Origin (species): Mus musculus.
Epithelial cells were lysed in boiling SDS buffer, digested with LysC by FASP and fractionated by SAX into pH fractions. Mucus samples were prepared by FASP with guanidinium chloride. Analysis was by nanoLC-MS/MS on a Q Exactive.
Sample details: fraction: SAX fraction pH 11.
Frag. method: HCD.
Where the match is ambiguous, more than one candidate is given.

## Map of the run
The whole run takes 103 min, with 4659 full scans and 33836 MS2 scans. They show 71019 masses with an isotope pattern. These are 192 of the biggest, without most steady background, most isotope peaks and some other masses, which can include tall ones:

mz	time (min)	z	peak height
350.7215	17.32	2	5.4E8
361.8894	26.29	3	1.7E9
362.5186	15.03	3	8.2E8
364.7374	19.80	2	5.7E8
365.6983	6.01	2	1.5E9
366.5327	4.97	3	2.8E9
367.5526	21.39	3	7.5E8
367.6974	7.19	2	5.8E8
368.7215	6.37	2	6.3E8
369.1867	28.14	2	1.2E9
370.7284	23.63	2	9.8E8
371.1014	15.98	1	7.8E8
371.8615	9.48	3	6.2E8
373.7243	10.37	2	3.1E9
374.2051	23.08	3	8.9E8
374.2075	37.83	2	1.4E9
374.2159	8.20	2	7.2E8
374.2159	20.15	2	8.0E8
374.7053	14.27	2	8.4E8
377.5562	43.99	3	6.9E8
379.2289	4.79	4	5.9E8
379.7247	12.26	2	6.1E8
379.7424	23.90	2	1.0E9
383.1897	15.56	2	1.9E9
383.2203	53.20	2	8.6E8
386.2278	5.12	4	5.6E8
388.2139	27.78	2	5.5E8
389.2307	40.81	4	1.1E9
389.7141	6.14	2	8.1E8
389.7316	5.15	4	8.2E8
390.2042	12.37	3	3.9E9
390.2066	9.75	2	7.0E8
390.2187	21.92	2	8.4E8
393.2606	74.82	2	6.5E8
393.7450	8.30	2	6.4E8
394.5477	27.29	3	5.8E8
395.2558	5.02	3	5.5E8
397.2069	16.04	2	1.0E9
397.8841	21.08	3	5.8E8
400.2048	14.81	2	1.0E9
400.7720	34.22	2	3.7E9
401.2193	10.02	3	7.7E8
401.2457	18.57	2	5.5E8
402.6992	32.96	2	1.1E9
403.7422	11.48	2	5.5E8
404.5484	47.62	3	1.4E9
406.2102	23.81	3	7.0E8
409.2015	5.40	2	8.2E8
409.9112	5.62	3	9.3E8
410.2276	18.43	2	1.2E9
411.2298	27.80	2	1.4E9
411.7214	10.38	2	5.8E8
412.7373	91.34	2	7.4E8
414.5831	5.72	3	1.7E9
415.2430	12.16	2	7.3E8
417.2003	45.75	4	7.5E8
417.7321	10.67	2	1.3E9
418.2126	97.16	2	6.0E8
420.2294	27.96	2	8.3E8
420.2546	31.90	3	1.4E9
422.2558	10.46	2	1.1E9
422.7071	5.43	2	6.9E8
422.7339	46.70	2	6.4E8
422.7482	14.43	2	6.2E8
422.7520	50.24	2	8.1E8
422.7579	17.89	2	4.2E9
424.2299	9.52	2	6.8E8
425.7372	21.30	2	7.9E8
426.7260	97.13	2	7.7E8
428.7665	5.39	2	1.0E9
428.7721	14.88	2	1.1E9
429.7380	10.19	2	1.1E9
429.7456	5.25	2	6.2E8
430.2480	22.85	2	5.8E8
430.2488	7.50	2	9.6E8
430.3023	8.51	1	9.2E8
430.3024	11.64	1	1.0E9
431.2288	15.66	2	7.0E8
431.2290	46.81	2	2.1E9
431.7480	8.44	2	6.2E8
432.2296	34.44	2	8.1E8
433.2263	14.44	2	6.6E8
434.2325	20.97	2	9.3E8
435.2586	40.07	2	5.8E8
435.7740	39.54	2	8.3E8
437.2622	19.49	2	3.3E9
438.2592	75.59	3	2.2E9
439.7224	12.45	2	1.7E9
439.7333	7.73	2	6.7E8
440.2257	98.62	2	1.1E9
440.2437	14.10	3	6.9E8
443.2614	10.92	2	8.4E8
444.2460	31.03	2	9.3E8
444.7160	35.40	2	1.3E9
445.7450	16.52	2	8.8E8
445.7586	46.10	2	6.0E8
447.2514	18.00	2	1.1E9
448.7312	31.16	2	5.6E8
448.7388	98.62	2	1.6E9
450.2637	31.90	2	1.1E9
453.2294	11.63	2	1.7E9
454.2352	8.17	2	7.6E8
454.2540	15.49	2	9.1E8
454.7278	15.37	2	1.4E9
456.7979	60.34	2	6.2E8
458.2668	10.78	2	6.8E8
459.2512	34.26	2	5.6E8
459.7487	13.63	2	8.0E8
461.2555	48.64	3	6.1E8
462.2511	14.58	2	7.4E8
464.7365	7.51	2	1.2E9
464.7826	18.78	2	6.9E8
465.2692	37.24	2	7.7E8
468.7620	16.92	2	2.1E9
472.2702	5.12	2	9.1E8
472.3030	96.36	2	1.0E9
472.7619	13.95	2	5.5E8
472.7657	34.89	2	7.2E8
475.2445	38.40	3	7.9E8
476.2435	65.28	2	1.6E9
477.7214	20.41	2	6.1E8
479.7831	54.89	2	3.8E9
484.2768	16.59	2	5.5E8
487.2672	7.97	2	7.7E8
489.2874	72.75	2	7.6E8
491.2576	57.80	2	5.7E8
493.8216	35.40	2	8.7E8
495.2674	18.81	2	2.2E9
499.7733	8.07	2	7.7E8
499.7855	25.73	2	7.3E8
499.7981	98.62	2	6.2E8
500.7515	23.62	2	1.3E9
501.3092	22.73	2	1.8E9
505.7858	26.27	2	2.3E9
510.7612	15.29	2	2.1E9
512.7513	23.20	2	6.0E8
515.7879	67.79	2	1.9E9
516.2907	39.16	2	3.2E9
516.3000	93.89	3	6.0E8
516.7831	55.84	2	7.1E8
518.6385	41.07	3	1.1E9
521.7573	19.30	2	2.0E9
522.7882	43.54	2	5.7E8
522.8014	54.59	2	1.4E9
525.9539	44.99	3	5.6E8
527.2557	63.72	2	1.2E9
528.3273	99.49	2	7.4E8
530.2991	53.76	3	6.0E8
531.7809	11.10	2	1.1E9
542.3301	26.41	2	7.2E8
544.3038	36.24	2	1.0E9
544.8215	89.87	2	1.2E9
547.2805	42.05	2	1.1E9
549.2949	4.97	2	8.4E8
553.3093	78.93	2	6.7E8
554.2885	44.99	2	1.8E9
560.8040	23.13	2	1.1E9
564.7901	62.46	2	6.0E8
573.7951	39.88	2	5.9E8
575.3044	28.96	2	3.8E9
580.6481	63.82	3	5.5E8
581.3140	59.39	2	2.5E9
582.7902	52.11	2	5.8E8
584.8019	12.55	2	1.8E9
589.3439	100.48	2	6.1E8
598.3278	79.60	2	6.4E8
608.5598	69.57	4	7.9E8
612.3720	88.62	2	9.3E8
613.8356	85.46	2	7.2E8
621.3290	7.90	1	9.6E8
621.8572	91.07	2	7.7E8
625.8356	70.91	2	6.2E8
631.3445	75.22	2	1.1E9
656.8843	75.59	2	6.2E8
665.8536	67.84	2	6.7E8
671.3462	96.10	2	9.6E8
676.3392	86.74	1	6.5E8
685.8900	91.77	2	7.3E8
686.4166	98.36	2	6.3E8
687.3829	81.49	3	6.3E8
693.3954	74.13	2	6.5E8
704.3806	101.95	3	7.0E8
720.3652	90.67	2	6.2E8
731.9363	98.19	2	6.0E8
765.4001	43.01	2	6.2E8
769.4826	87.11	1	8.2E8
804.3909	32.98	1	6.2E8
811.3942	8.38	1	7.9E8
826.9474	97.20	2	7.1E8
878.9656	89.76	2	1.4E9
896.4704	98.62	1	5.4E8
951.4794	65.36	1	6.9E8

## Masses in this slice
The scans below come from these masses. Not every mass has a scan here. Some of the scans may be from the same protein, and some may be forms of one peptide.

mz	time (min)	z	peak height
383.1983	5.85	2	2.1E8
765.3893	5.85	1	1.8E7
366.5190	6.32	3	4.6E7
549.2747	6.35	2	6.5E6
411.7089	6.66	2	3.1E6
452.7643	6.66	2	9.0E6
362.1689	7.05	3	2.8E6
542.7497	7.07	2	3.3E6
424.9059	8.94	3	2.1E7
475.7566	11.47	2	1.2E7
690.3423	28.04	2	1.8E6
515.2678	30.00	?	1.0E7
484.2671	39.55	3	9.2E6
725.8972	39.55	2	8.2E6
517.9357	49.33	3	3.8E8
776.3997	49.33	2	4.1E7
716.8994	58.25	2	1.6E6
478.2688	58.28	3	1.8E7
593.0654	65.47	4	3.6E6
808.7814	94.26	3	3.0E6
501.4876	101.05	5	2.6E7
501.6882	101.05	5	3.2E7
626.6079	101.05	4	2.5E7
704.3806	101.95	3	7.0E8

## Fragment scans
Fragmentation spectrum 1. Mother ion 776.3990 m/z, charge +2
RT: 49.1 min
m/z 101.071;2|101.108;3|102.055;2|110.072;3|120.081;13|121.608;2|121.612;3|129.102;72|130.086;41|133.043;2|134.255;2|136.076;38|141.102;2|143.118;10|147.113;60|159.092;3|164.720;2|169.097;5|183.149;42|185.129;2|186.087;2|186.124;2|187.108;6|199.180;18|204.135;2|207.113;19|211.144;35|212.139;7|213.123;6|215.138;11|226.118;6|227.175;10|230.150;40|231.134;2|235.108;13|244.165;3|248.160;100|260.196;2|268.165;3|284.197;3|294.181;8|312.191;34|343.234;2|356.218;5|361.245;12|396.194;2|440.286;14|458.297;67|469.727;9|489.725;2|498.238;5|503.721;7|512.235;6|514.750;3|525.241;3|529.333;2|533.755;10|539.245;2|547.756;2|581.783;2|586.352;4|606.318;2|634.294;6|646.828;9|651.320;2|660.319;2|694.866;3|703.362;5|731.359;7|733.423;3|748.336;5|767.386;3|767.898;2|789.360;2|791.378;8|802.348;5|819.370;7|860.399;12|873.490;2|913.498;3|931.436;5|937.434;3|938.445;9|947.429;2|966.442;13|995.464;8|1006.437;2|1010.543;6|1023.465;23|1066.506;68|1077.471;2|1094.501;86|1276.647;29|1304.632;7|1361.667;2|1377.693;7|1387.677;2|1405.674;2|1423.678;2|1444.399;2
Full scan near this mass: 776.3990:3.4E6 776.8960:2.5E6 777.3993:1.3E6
Candidate peptides: {"YAENRNAFGAPLTK": "confident"}
Fragment annotation: Imm-K at 101.11, Imm-E at 102.06, Imm-F at 120.08, y1-18 at 129.10, y1-17 at 130.09, Imm-Y at 136.08, int AP-28 at 141.10, y1 at 147.11, int AP at 169.10, int PL-28 at 183.15, int NA at 186.09, a2 at 207.11, int PL at 211.14, int LT at 215.14, int GAP at 226.12, y2-18 at 230.15, y2-17 at 231.13, b2 at 235.11, y2 at 248.16, int PLT-18 at 294.18, int PLT at 312.19, y3-18 at 343.23, y3 at 361.25, y4-18 at 440.29, y4 at 458.30, b9-17^2 at 503.72, b9^2 at 512.24, y5 at 529.33, b10-17^2 at 539.25, b10^2 at 547.76, y6 at 586.35, b5 at 634.29, y13^2 at 694.87, y7 at 733.42, b6 at 748.34, precursor-18^2 at 767.39, a7 at 791.38, b7-17 at 802.35, b7 at 819.37, a8 at 938.45, b8 at 966.44, a9 at 995.46, b9-17 at 1006.44, b9 at 1023.47, a10 at 1066.51, b10-17 at 1077.47, b10 at 1094.50, a12 at 1276.65, b12 at 1304.63, a13 at 1377.69, b13-18 at 1387.68, b13 at 1405.67

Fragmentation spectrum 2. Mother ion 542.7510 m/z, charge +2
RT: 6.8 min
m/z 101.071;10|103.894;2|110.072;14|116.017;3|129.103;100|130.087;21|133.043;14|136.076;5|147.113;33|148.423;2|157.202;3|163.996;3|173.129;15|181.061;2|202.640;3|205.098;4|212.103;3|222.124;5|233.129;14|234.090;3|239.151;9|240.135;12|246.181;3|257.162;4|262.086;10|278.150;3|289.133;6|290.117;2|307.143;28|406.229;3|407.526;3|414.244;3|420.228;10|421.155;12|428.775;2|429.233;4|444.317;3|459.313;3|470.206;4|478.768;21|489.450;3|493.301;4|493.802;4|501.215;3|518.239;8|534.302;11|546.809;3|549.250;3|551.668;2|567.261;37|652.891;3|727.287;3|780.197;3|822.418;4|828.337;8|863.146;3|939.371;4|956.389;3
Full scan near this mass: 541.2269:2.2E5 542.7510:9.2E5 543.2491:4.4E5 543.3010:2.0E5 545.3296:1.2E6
Candidate peptides: {"KQTC(cam)PYC(cam)K": "confident"}
Fragment annotation: Imm-Q at 101.07, y1-18 at 129.10, y1-17 at 130.09, Imm-C(cam) at 133.04, Imm-Y at 136.08, y1 at 147.11, b2-18 at 239.15, b2-17 at 240.14, b2 at 257.16, y2-18 at 289.13, y2-17 at 290.12, y2 at 307.14, int C(cam)PY at 421.16, y3 at 470.21, b4-17 at 501.22, b4 at 518.24, y4-18 at 549.25, y4 at 567.26, y5 at 727.29, y6 at 828.34, y7-17 at 939.37, y7 at 956.39

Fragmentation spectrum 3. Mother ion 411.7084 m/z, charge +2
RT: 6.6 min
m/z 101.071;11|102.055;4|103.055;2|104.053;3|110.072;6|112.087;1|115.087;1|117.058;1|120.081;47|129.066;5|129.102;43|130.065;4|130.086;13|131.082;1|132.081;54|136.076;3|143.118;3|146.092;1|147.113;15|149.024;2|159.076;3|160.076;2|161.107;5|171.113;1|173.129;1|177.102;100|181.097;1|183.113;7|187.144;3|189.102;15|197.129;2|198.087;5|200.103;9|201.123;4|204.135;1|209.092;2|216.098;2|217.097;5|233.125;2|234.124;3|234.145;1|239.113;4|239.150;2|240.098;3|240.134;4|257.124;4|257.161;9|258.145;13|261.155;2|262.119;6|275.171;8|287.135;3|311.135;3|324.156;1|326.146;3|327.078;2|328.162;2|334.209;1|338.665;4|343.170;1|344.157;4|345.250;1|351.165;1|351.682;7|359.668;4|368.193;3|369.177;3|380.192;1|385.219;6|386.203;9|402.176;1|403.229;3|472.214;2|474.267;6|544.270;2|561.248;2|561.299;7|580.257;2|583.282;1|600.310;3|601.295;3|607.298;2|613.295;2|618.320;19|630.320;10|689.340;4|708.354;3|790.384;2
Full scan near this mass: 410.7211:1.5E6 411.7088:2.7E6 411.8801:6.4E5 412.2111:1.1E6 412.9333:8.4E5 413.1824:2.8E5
Candidate peptides: {"(cam)-FGSAQQK": "probable"}
Fragment annotation: Imm-Q at 101.07, Imm-F at 120.08, y1-18 at 129.10, y1-17 at 130.09, int SA-28 at 131.08, y1 at 147.11, int SA at 159.08, a1 at 177.10, int GSA-18 at 198.09, int AQ at 200.10, int GSA at 216.10, a2 at 234.12, int QQ at 257.12, y2-18 at 257.16, y2-17 at 258.15, b2 at 262.12, y2 at 275.17, int SAQ at 287.14, int AQQ at 328.16, int GSAQ at 344.16, y3-18 at 385.22, y3-17 at 386.20, b4-18 at 402.18, y3 at 403.23, y4 at 474.27, y5-17 at 544.27, y5 at 561.30, y6-18 at 600.31, y6-17 at 601.30, y6 at 618.32

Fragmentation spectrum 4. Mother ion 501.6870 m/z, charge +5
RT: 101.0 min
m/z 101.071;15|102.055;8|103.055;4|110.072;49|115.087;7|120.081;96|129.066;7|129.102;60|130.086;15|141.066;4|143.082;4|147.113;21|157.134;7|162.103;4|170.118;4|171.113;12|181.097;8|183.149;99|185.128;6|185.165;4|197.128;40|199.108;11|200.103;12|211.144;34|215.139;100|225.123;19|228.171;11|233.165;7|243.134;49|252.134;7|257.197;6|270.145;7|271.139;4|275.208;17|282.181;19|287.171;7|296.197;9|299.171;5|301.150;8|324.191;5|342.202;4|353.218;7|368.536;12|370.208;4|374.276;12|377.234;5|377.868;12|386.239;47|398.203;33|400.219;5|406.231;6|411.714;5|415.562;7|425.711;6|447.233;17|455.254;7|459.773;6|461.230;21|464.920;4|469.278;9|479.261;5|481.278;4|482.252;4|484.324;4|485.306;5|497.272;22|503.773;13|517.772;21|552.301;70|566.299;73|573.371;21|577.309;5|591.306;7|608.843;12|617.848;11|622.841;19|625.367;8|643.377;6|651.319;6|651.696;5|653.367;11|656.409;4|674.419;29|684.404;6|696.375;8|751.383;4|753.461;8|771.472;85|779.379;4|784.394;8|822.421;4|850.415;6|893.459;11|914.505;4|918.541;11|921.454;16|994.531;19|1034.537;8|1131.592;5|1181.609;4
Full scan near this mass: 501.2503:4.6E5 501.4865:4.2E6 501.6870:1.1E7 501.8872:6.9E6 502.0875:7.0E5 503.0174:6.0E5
Candidate peptides: {"ELVPIAAQLDREHLFPTAQVKK at M+1": "probable"}
Fragment annotation: Imm-Q at 101.07, a1 at 102.06, Imm-H at 110.07, Imm-F at 120.08, y1-18 at 129.10, y1-17 at 130.09, y1 at 147.11, a2 at 215.14, b2-18 at 225.12, b2 at 243.13, int PTA-18 at 252.13, y2-18 at 257.20, int PTA at 270.15, int AAQ at 271.14, y2 at 275.21, int PIA at 282.18, int AQV at 299.17, int TAQ at 301.15, b3-18 at 324.19, b3 at 342.20, int PIAA at 353.22, y3 at 374.28, y7-18^2 at 377.23, y7^2 at 386.24, int PTAQ at 398.20, int TAQV at 400.22, y8^2 at 459.77, int PIAAQ at 481.28, y4-18 at 484.32, y4-17 at 485.31, int PTAQV at 497.27, y5 at 573.37, int PTAQVK at 625.37, y6-18 at 656.41, y6 at 674.42, y7-18 at 753.46, y7 at 771.47, y8 at 918.54

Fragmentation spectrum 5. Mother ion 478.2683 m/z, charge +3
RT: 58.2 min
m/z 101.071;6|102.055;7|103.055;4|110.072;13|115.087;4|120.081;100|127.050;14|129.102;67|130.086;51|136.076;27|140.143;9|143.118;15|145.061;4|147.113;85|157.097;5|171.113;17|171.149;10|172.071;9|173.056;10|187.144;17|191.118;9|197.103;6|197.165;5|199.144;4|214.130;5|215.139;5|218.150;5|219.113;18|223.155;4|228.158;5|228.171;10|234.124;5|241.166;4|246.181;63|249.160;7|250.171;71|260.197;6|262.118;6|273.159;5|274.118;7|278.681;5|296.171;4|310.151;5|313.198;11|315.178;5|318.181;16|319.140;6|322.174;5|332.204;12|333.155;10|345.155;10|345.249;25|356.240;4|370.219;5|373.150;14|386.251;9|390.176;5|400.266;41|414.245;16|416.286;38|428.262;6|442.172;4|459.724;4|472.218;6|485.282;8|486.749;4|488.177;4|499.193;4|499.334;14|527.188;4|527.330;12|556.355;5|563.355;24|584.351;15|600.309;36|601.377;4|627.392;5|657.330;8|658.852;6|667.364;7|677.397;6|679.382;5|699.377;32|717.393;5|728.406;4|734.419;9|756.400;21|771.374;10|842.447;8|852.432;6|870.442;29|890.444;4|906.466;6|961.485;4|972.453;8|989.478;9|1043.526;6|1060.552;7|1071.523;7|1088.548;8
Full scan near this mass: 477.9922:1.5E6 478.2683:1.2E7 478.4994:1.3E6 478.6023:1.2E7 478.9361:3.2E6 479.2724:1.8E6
Candidate peptides: {"VGRTIGDGNFAVVK": "confident"}
Fragment annotation: Imm-F at 120.08, a2 at 129.10, y1-17 at 130.09, int IG-28 at 143.12, int GD-28 at 145.06, y1 at 147.11, b2 at 157.10, int IG at 171.11, int VV-28 at 171.15, int GN at 172.07, int GD at 173.06, int TI-28 at 187.14, int FA-28 at 191.12, int VV at 199.14, int GR at 214.13, int TI at 215.14, int FA at 219.11, y2-18 at 228.17, int NF-28 at 234.12, y2 at 246.18, int NF at 262.12, b3-17 at 296.17, b3 at 313.20, int GRT at 315.18, int FAV at 318.18, int GNF at 319.14, int NFA at 333.16, y3 at 345.25, a4 at 386.25, int GNFA at 390.18, b4 at 414.25, y4 at 416.29, int GRTI at 428.26, a5 at 499.33, b5 at 527.33, a6 at 556.36, y5 at 563.36, b6 at 584.35, y13-17^2 at 658.85, y13^2 at 667.36, y6 at 677.40, b7 at 699.38, y7-17 at 717.39, a8 at 728.41, y7 at 734.42, b8 at 756.40, a9 at 842.45, b9-18 at 852.43, b9 at 870.44, y9 at 906.47, a11 at 1060.55, b11-17 at 1071.52, b11 at 1088.55

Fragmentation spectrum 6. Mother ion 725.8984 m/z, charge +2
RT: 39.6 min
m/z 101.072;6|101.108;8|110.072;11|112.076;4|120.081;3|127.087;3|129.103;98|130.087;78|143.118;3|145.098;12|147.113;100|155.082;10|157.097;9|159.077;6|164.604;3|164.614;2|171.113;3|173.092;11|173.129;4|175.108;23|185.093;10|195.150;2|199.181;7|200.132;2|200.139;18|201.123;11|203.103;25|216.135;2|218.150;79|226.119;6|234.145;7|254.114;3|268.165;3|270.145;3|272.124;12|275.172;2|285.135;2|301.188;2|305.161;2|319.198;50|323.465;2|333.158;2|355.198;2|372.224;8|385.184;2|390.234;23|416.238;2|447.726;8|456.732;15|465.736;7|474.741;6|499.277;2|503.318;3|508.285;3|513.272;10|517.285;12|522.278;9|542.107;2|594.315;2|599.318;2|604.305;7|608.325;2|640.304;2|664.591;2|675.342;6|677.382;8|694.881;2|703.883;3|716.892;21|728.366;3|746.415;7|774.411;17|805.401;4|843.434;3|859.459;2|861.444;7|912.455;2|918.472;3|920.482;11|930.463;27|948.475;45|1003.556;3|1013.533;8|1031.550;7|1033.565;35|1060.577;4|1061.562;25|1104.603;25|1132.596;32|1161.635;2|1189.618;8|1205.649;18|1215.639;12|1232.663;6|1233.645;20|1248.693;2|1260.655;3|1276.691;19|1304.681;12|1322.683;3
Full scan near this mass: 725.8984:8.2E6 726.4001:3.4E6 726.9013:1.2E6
Candidate peptides: {"TTSASRAVSSLATAK": "confident"}
Fragment annotation: Imm-K at 101.11, y1-18 at 129.10, y1-17 at 130.09, int AV-28 at 143.12, int AT-28 at 145.10, y1 at 147.11, int AT-18 at 155.08, int SA at 159.08, int AV at 171.11, int AT at 173.09, a2 at 175.11, b2-18 at 185.09, y2-18 at 200.14, y2-17 at 201.12, b2 at 203.10, y2 at 218.15, b3-18 at 272.12, y3-18 at 301.19, y3 at 319.20, y4-18 at 372.22, y4 at 390.23, b10-18^2 at 465.74, b10^2 at 474.74, y5 at 503.32, b11-18^2 at 522.28, b6 at 604.31, b13-18^2 at 608.33, b7 at 675.34, y7 at 677.38, precursor-18^2 at 716.89, a8 at 746.42, b8 at 774.41, b9-18 at 843.43, b9 at 861.44, a10 at 920.48, b10-18 at 930.46, b10 at 948.48, a11 at 1033.57, b11 at 1061.56, a12 at 1104.60, b12 at 1132.60, a13 at 1205.65, b13-18 at 1215.64, b13 at 1233.65, y13 at 1248.69, a14 at 1276.69, b14 at 1304.68

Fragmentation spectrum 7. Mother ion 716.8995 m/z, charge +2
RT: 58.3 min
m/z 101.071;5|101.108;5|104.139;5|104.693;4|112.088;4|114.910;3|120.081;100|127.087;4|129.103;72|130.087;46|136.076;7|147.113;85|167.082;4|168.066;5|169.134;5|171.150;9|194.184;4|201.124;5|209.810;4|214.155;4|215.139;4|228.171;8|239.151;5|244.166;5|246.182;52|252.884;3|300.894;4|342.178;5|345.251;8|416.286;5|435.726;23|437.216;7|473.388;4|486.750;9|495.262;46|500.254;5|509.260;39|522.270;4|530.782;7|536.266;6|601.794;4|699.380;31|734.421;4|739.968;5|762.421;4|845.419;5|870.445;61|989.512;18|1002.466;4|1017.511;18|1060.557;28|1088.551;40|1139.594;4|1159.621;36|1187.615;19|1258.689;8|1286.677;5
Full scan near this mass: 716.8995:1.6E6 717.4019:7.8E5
Same neutral mass as scan 5, in a different charge state and at about the same time. The peaks in common include scan 5's b7, b9, b11, y1, y2, y3, y4 and y7.
Candidate peptides: {"VGRTIGDGNFAVVK": "probable"}
Fragment annotation: Imm-K at 101.11, Imm-R-17 at 112.09, Imm-F at 120.08, a2 at 129.10, y1-17 at 130.09, y1 at 147.11, int TI at 215.14, y2-18 at 228.17, y2 at 246.18, y3 at 345.25, y4 at 416.29, b9^2 at 435.73, b10-18^2 at 500.25, b10^2 at 509.26, b11-17^2 at 536.27, b7 at 699.38, y7 at 734.42, b9 at 870.45, a10 at 989.51, b10 at 1017.51, a11 at 1060.56, b11 at 1088.55, a12 at 1159.62, b12 at 1187.62, y12-18 at 1258.69, b13 at 1286.68

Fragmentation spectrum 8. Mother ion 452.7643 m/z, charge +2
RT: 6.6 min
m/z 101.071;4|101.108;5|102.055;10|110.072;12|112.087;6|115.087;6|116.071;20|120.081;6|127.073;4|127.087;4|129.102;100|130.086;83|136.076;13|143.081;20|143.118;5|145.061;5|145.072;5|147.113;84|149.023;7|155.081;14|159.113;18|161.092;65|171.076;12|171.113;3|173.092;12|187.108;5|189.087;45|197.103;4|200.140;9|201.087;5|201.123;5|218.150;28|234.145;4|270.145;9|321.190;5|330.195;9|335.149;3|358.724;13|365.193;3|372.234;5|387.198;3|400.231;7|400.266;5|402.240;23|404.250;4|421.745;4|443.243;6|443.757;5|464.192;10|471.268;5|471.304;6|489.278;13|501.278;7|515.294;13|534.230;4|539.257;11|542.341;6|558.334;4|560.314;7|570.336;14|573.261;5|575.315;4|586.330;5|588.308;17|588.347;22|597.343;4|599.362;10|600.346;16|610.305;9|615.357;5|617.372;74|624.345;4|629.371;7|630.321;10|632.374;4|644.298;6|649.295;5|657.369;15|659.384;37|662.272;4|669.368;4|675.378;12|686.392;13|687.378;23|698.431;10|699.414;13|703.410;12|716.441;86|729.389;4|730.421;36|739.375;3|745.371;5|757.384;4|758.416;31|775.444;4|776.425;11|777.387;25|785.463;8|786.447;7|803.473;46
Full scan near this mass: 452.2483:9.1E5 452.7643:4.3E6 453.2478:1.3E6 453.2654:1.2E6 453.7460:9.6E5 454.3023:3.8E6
Candidate peptides: {"TSVGRSVAK": "confident"}
Fragment annotation: Imm-K at 101.11, Imm-R-17 at 112.09, y1-18 at 129.10, y1-17 at 130.09, int VA-28 at 143.12, y1 at 147.11, int SV-28 at 159.11, a2 at 161.09, b2-18 at 171.08, int VA at 171.11, int SV at 187.11, b2 at 189.09, y2-18 at 200.14, y2-17 at 201.12, y2 at 218.15, b3-18 at 270.15, y7^2 at 358.72, int SVGR at 400.23, y8^2 at 402.24, y4 at 404.25, precursor-18^2 at 443.76, b5 at 501.28, y5-18 at 542.34, a6 at 560.31, b6 at 588.31, y6-18 at 599.36, y6-17 at 600.35, y6 at 617.37, a7 at 659.38, b7-18 at 669.37, b7 at 687.38, y7-18 at 698.43, y7-17 at 699.41, y7 at 716.44, a8 at 730.42, b8 at 758.42, y8-18 at 785.46, y8-17 at 786.45, y8 at 803.47

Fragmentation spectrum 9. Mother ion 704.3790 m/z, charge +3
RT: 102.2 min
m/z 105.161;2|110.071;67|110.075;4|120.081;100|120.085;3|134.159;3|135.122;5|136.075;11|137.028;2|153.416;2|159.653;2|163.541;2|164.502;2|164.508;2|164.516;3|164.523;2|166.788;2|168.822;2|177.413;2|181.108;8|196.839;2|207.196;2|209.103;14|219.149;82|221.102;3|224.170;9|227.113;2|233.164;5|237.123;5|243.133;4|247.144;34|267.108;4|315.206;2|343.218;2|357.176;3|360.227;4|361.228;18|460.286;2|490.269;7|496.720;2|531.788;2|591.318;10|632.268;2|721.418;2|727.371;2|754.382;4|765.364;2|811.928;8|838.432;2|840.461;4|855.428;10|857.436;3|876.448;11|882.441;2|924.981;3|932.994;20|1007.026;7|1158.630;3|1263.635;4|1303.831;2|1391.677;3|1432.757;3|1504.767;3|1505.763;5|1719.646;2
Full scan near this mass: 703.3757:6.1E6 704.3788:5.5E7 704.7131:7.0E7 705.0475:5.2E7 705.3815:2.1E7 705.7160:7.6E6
Candidate peptides: unknown

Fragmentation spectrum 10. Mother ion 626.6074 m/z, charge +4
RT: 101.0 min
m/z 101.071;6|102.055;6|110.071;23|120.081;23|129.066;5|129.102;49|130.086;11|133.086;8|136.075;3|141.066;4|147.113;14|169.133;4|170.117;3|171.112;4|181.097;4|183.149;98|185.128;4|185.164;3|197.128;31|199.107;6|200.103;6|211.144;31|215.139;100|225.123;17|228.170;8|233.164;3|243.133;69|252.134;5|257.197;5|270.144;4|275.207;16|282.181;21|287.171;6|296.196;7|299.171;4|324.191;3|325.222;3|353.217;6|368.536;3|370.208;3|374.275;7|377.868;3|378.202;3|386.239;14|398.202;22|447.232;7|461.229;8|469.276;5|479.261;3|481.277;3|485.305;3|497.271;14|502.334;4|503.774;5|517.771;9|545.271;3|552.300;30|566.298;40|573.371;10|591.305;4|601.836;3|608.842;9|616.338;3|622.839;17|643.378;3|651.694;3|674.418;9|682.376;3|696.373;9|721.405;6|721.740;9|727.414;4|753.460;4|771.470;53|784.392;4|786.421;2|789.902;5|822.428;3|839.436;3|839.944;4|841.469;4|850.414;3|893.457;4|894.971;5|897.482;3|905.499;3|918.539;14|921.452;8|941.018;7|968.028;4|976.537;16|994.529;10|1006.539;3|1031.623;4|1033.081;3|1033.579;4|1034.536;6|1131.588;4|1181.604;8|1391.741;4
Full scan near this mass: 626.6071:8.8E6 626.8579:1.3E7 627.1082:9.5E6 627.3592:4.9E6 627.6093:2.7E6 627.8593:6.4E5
Candidate peptides: {"ELVPIAAQLDREHLFPTAQVKK": "confident"}
Fragment annotation: Imm-Q at 101.07, a1 at 102.06, Imm-H at 110.07, Imm-F at 120.08, y1-18 at 129.10, y1-17 at 130.09, y1 at 147.11, int VP-28 at 169.13, int PT-28 at 171.11, int PT-18 at 181.10, int PI-28 at 183.15, int IA at 185.13, int VP at 197.13, int PT at 199.11, int AQ at 200.10, int PI at 211.14, a2 at 215.14, b2-18 at 225.12, int VK at 228.17, b2 at 243.13, int PTA-18 at 252.13, y2-18 at 257.20, int PTA at 270.14, y2 at 275.21, int PIA at 282.18, int AQV at 299.17, b3-18 at 324.19, int PIAA at 353.22, y3 at 374.28, y7^2 at 386.24, int PTAQ at 398.20, int PIAAQ at 481.28, y4-17 at 485.31, int PTAQV at 497.27, y4 at 502.33, y5 at 573.37, y6 at 674.42, y19^3 at 721.41, y19^3 iso1 at 721.74, y12^2 at 727.41, y7-18 at 753.46, y7 at 771.47, y14^2 at 841.47, y15^2 at 905.50, y8 at 918.54, y16^2 at 941.02, y17-17^2 at 968.03, y17^2 at 976.54, y9 at 1031.62, y18^2 at 1033.08, y18^2 iso1 at 1033.58

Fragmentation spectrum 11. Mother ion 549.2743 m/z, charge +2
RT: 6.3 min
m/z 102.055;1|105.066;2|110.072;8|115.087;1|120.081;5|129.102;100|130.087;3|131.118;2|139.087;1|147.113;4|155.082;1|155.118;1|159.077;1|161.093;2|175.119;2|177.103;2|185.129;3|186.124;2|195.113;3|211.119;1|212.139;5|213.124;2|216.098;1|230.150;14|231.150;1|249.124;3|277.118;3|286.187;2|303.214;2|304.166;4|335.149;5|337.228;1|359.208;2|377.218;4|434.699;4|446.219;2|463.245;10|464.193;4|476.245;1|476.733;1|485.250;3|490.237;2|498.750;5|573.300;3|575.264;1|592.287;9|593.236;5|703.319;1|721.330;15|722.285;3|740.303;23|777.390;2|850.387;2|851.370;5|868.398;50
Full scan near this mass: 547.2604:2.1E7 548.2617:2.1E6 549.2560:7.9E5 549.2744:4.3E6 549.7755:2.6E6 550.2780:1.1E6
Candidate peptides: {"TKFEEC(cam)RK": "confident"}
Fragment annotation: Imm-E at 102.06, Imm-F at 120.08, y1-18 at 129.10, y1-17 at 130.09, y1 at 147.11, b2-18 at 212.14, b2-17 at 213.12, b2 at 230.15, int FE-28 at 249.12, int FE at 277.12, y2-17 at 286.19, y2 at 303.21, b3-18 at 359.21, b3 at 377.22, y6^2 at 434.70, y3-17 at 446.22, y3 at 463.25, y7-17^2 at 490.24, y7^2 at 498.75, y4-17 at 575.26, y4 at 592.29, y5-18 at 703.32, y5 at 721.33, y6-18 at 850.39, y6-17 at 851.37, y6 at 868.40

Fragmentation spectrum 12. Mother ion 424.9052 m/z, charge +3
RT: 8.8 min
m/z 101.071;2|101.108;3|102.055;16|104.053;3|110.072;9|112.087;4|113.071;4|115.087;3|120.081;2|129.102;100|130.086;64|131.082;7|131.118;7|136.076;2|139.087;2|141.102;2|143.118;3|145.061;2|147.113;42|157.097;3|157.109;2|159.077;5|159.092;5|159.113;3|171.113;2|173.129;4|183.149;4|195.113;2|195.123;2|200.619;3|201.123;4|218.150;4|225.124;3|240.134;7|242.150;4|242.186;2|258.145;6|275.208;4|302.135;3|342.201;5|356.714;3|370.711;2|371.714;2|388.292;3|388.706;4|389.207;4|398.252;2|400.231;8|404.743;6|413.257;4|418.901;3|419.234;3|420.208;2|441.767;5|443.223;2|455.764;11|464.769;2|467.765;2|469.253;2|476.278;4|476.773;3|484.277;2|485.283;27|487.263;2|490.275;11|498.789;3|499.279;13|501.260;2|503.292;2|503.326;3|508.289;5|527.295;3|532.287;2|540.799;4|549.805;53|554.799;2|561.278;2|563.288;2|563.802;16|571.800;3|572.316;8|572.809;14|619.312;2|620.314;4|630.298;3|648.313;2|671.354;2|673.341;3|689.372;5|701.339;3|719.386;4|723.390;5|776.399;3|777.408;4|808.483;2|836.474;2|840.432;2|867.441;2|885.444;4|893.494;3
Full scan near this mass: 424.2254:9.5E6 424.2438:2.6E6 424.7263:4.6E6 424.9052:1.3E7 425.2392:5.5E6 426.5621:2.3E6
Candidate peptides: {"LQRERGLGSEK": "confident"}
Fragment annotation: Imm-Q at 101.07, Imm-K at 101.11, Imm-E at 102.06, Imm-R-17 at 112.09, y1-18 at 129.10, y1-17 at 130.09, y1 at 147.11, b2-17 at 225.12, b2 at 242.15, y2-18 at 258.15, b5^2 at 342.20, b6^2 at 370.71, b3 at 398.25, precursor-18^3 at 418.90, precursor-17^3 at 419.23, y4 at 420.21, b8^2 at 455.76, b9-18^2 at 490.28, b9^2 at 499.28, b4 at 527.30, b10-18^2 at 554.80, b10^2 at 563.80, y10-17^2 at 571.80, b6-17 at 723.39, b7-17 at 836.47, b8-17 at 893.49

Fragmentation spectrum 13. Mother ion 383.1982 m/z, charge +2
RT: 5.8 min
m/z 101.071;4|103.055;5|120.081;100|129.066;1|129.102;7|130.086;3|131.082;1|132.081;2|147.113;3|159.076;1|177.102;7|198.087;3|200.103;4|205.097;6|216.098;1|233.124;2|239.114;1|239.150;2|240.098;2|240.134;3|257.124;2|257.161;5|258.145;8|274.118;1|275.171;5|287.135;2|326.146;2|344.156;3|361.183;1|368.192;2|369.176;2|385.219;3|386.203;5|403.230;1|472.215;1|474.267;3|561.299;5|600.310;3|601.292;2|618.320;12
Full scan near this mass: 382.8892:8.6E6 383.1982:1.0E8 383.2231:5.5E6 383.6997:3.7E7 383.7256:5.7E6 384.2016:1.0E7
Relative to scan 3, this peptide measures about 57.02 Da lighter. The peaks in common include scan 3's y1, y2, y3, y4, y5 and y6. Shifted by that mass: scan 3's b2 to 205.10.
Candidate peptides: {"FGSAQQK": "confident"}
Fragment annotation: Imm-Q at 101.07, Imm-F at 120.08, y1-18 at 129.10, y1-17 at 130.09, int SA-28 at 131.08, y1 at 147.11, int SA at 159.08, a2 at 177.10, int GSA-18 at 198.09, int AQ at 200.10, b2 at 205.10, int GSA at 216.10, int QQ at 257.12, y2-18 at 257.16, y2-17 at 258.15, b3-18 at 274.12, y2 at 275.17, int SAQ at 287.14, int GSAQ at 344.16, y3-18 at 385.22, y3-17 at 386.20, y3 at 403.23, y4 at 474.27, y5 at 561.30, y6-18 at 600.31, y6-17 at 601.29, y6 at 618.32

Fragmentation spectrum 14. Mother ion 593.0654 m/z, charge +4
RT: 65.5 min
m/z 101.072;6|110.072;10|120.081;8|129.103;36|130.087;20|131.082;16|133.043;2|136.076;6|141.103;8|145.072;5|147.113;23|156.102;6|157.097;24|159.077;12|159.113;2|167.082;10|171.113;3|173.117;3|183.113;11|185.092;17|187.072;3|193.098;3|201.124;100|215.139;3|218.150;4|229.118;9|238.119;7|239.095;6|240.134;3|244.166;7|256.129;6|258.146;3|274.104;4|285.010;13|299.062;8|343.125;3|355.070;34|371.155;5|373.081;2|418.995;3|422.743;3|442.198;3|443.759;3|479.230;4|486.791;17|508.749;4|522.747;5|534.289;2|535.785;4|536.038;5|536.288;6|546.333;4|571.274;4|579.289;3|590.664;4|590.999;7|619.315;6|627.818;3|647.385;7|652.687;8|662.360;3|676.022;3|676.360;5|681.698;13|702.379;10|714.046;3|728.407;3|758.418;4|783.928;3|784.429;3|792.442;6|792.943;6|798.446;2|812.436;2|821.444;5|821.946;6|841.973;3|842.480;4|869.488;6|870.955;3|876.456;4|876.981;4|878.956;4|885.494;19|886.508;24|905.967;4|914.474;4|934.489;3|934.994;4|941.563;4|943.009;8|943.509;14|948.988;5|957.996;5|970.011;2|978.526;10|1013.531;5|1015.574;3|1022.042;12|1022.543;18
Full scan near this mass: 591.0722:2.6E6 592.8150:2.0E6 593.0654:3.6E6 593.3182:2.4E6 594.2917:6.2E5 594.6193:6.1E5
Candidate peptides: {"DLPSADSVQYRHLPSRGITQK at M+1": "confident"}
Fragment annotation: Imm-Q at 101.07, Imm-H at 110.07, y1-18 at 129.10, y1-17 at 130.09, Imm-Y at 136.08, y1 at 147.11, a2 at 201.12, b2 at 229.12, int PSA-18 at 238.12, int PSA at 256.13, y2-17 at 258.15, int SAD at 274.10, int PSAD at 371.16, y8^2 at 443.76, y19^4 at 535.79, y19^4 iso1 at 536.04, y19^4 iso2 at 536.29, y15^3 at 590.66, y15^3 iso1 at 591.00, y17^3 at 652.69, y18^3 at 681.70, y19^3 at 714.05, y12^2 at 728.41, y13-17^2 at 783.93, y13-17^2 iso1 at 784.43, y13^2 at 792.44, y13^2 iso1 at 792.94, y14^2 at 841.97, y14^2 iso1 at 842.48, y8-17 at 869.49, y15-17^2 at 876.98, y15^2 at 885.49, y8 at 886.51, y16-17^2 at 934.49, y16-17^2 iso1 at 934.99, y16^2 at 943.01, y16^2 iso1 at 943.51, y17-17^2 at 970.01, y17^2 at 978.53, y18-17^2 at 1013.53, y18^2 at 1022.04, y18^2 iso1 at 1022.54

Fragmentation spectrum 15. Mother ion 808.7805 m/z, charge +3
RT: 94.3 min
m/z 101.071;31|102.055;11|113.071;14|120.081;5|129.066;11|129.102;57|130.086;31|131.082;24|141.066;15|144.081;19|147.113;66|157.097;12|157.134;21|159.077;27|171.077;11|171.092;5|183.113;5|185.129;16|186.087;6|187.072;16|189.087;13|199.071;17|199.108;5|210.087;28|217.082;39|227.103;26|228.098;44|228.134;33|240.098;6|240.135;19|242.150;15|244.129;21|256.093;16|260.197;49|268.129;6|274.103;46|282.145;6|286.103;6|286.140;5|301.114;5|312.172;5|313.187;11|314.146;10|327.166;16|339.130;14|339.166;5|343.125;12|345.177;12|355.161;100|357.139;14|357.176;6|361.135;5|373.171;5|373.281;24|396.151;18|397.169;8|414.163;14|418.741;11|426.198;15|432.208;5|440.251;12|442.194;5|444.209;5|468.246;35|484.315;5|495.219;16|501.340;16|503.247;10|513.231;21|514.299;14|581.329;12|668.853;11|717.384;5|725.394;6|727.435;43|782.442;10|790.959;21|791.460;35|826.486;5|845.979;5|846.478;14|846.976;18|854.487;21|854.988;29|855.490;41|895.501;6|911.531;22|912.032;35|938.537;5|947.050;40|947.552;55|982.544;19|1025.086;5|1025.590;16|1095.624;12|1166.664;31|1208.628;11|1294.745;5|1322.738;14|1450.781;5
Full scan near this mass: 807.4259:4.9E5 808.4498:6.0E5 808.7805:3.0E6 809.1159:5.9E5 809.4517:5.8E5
Candidate peptides: {"ASSEGVAIQGQQGTRLLPEQLIK at M+1": "confident"}
Fragment annotation: Imm-Q at 101.07, Imm-E at 102.06, y1-18 at 129.10, y1-17 at 130.09, a2 at 131.08, b2-18 at 141.07, y1 at 147.11, b2 at 159.08, b3-18 at 228.10, int GVA at 228.13, int SEG-18 at 256.09, y2 at 260.20, int EGV-18 at 268.13, int SEG at 274.10, int EGV at 286.14, int AIQ at 313.19, int QGQ at 314.15, int PEQ at 355.16, b4-18 at 357.14, int EGVA at 357.18, int SSEG at 361.14, int SEGV at 373.17, y3 at 373.28, b5-18 at 414.16, int LPEQ at 468.25, y4-17 at 484.32, y4 at 501.34, b6-18 at 513.23, int PEQLI at 581.33, y6 at 727.44, y14-17^2 at 782.44, y14^2 at 790.96, y14^2 iso1 at 791.46, y15-18^2 at 845.98, y15-17^2 at 846.48, y15-17^2 iso1 at 846.98, y15^2 at 854.99, y15^2 iso1 at 855.49, y16^2 at 911.53, y16^2 iso1 at 912.03, y17-17^2 at 938.54, y17^2 at 947.05, y17^2 iso1 at 947.55, y19^2 at 1025.09, y19^2 iso1 at 1025.59

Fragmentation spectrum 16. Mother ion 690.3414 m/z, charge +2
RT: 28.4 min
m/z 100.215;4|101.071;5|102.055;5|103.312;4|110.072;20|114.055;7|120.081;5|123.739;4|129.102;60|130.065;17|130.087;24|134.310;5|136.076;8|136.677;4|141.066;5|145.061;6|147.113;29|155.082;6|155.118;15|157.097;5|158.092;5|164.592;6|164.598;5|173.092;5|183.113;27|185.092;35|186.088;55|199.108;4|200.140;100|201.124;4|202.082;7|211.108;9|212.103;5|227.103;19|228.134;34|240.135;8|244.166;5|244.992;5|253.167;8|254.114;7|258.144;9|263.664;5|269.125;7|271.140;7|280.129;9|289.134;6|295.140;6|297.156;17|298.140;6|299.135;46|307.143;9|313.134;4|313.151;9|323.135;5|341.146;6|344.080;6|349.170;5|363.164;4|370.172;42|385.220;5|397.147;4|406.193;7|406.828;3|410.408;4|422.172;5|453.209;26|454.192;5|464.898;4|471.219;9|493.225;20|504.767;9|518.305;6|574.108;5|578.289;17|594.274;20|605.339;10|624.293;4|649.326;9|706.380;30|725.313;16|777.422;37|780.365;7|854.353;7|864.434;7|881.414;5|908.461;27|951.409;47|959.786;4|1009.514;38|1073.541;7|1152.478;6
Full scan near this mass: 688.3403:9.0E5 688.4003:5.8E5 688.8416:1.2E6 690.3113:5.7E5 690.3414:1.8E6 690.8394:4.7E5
Candidate peptides: no reliable match

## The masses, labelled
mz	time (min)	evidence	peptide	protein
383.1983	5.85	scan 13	FGSAQQK	Acads
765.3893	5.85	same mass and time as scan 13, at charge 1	FGSAQQK	Acads
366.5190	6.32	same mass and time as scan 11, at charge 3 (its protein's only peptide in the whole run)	TKFEEC(cam)RK	Ranbp1 (rests on one peptide)
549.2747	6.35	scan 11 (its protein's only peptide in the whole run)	TKFEEC(cam)RK	Ranbp1 (rests on one peptide)
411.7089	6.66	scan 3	(cam)-FGSAQQK	Acads
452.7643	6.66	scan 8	TSVGRSVAK	Lonp2
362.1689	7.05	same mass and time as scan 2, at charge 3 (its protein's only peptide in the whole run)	KQTC(cam)PYC(cam)K	Rnf121 (rests on one peptide)
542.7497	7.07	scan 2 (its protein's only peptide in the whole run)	KQTC(cam)PYC(cam)K	Rnf121 (rests on one peptide)
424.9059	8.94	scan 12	LQRERGLGSEK	Nup205
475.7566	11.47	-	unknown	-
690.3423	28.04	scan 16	unknown	-
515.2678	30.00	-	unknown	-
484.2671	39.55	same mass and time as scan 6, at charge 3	TTSASRAVSSLATAK	Dclk1
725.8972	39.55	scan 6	TTSASRAVSSLATAK	Dclk1
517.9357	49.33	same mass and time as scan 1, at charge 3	YAENRNAFGAPLTK	Acads
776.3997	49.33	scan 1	YAENRNAFGAPLTK	Acads
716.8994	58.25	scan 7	VGRTIGDGNFAVVK	Dclk1
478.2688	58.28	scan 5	VGRTIGDGNFAVVK	Dclk1
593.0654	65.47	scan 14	DLPSADSVQYRHLPSRGITQK at M+1	Nup205
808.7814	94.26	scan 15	ASSEGVAIQGQQGTRLLPEQLIK at M+1	Nup205
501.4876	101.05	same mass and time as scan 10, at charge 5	ELVPIAAQLDREHLFPTAQVKK	Acads
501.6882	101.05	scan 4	ELVPIAAQLDREHLFPTAQVKK at M+1	Acads
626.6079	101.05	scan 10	ELVPIAAQLDREHLFPTAQVKK	Acads
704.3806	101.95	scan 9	unknown	-

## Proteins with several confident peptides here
- Scans 1, 3, 4, 10 and 13: 3 peptides of Short-chain specific acyl-CoA dehydrogenase, mitochondrial (Acads, Q07417). These scans cover residues 52-73, 130-136 and 293-306 of its 412 residues.
- Scans 5, 6 and 7: 2 peptides of Serine/threonine-protein kinase DCLK1 (Dclk1, Q9JLM8). These scans cover residues 156-170 and 408-421 of its 756 residues.
- Scans 12, 14 and 15: 3 peptides of MKIAA0225 protein (Nup205, Q6ZQG1). These scans cover residues 129-151, 261-271 and 631-651 of its 2067 residues.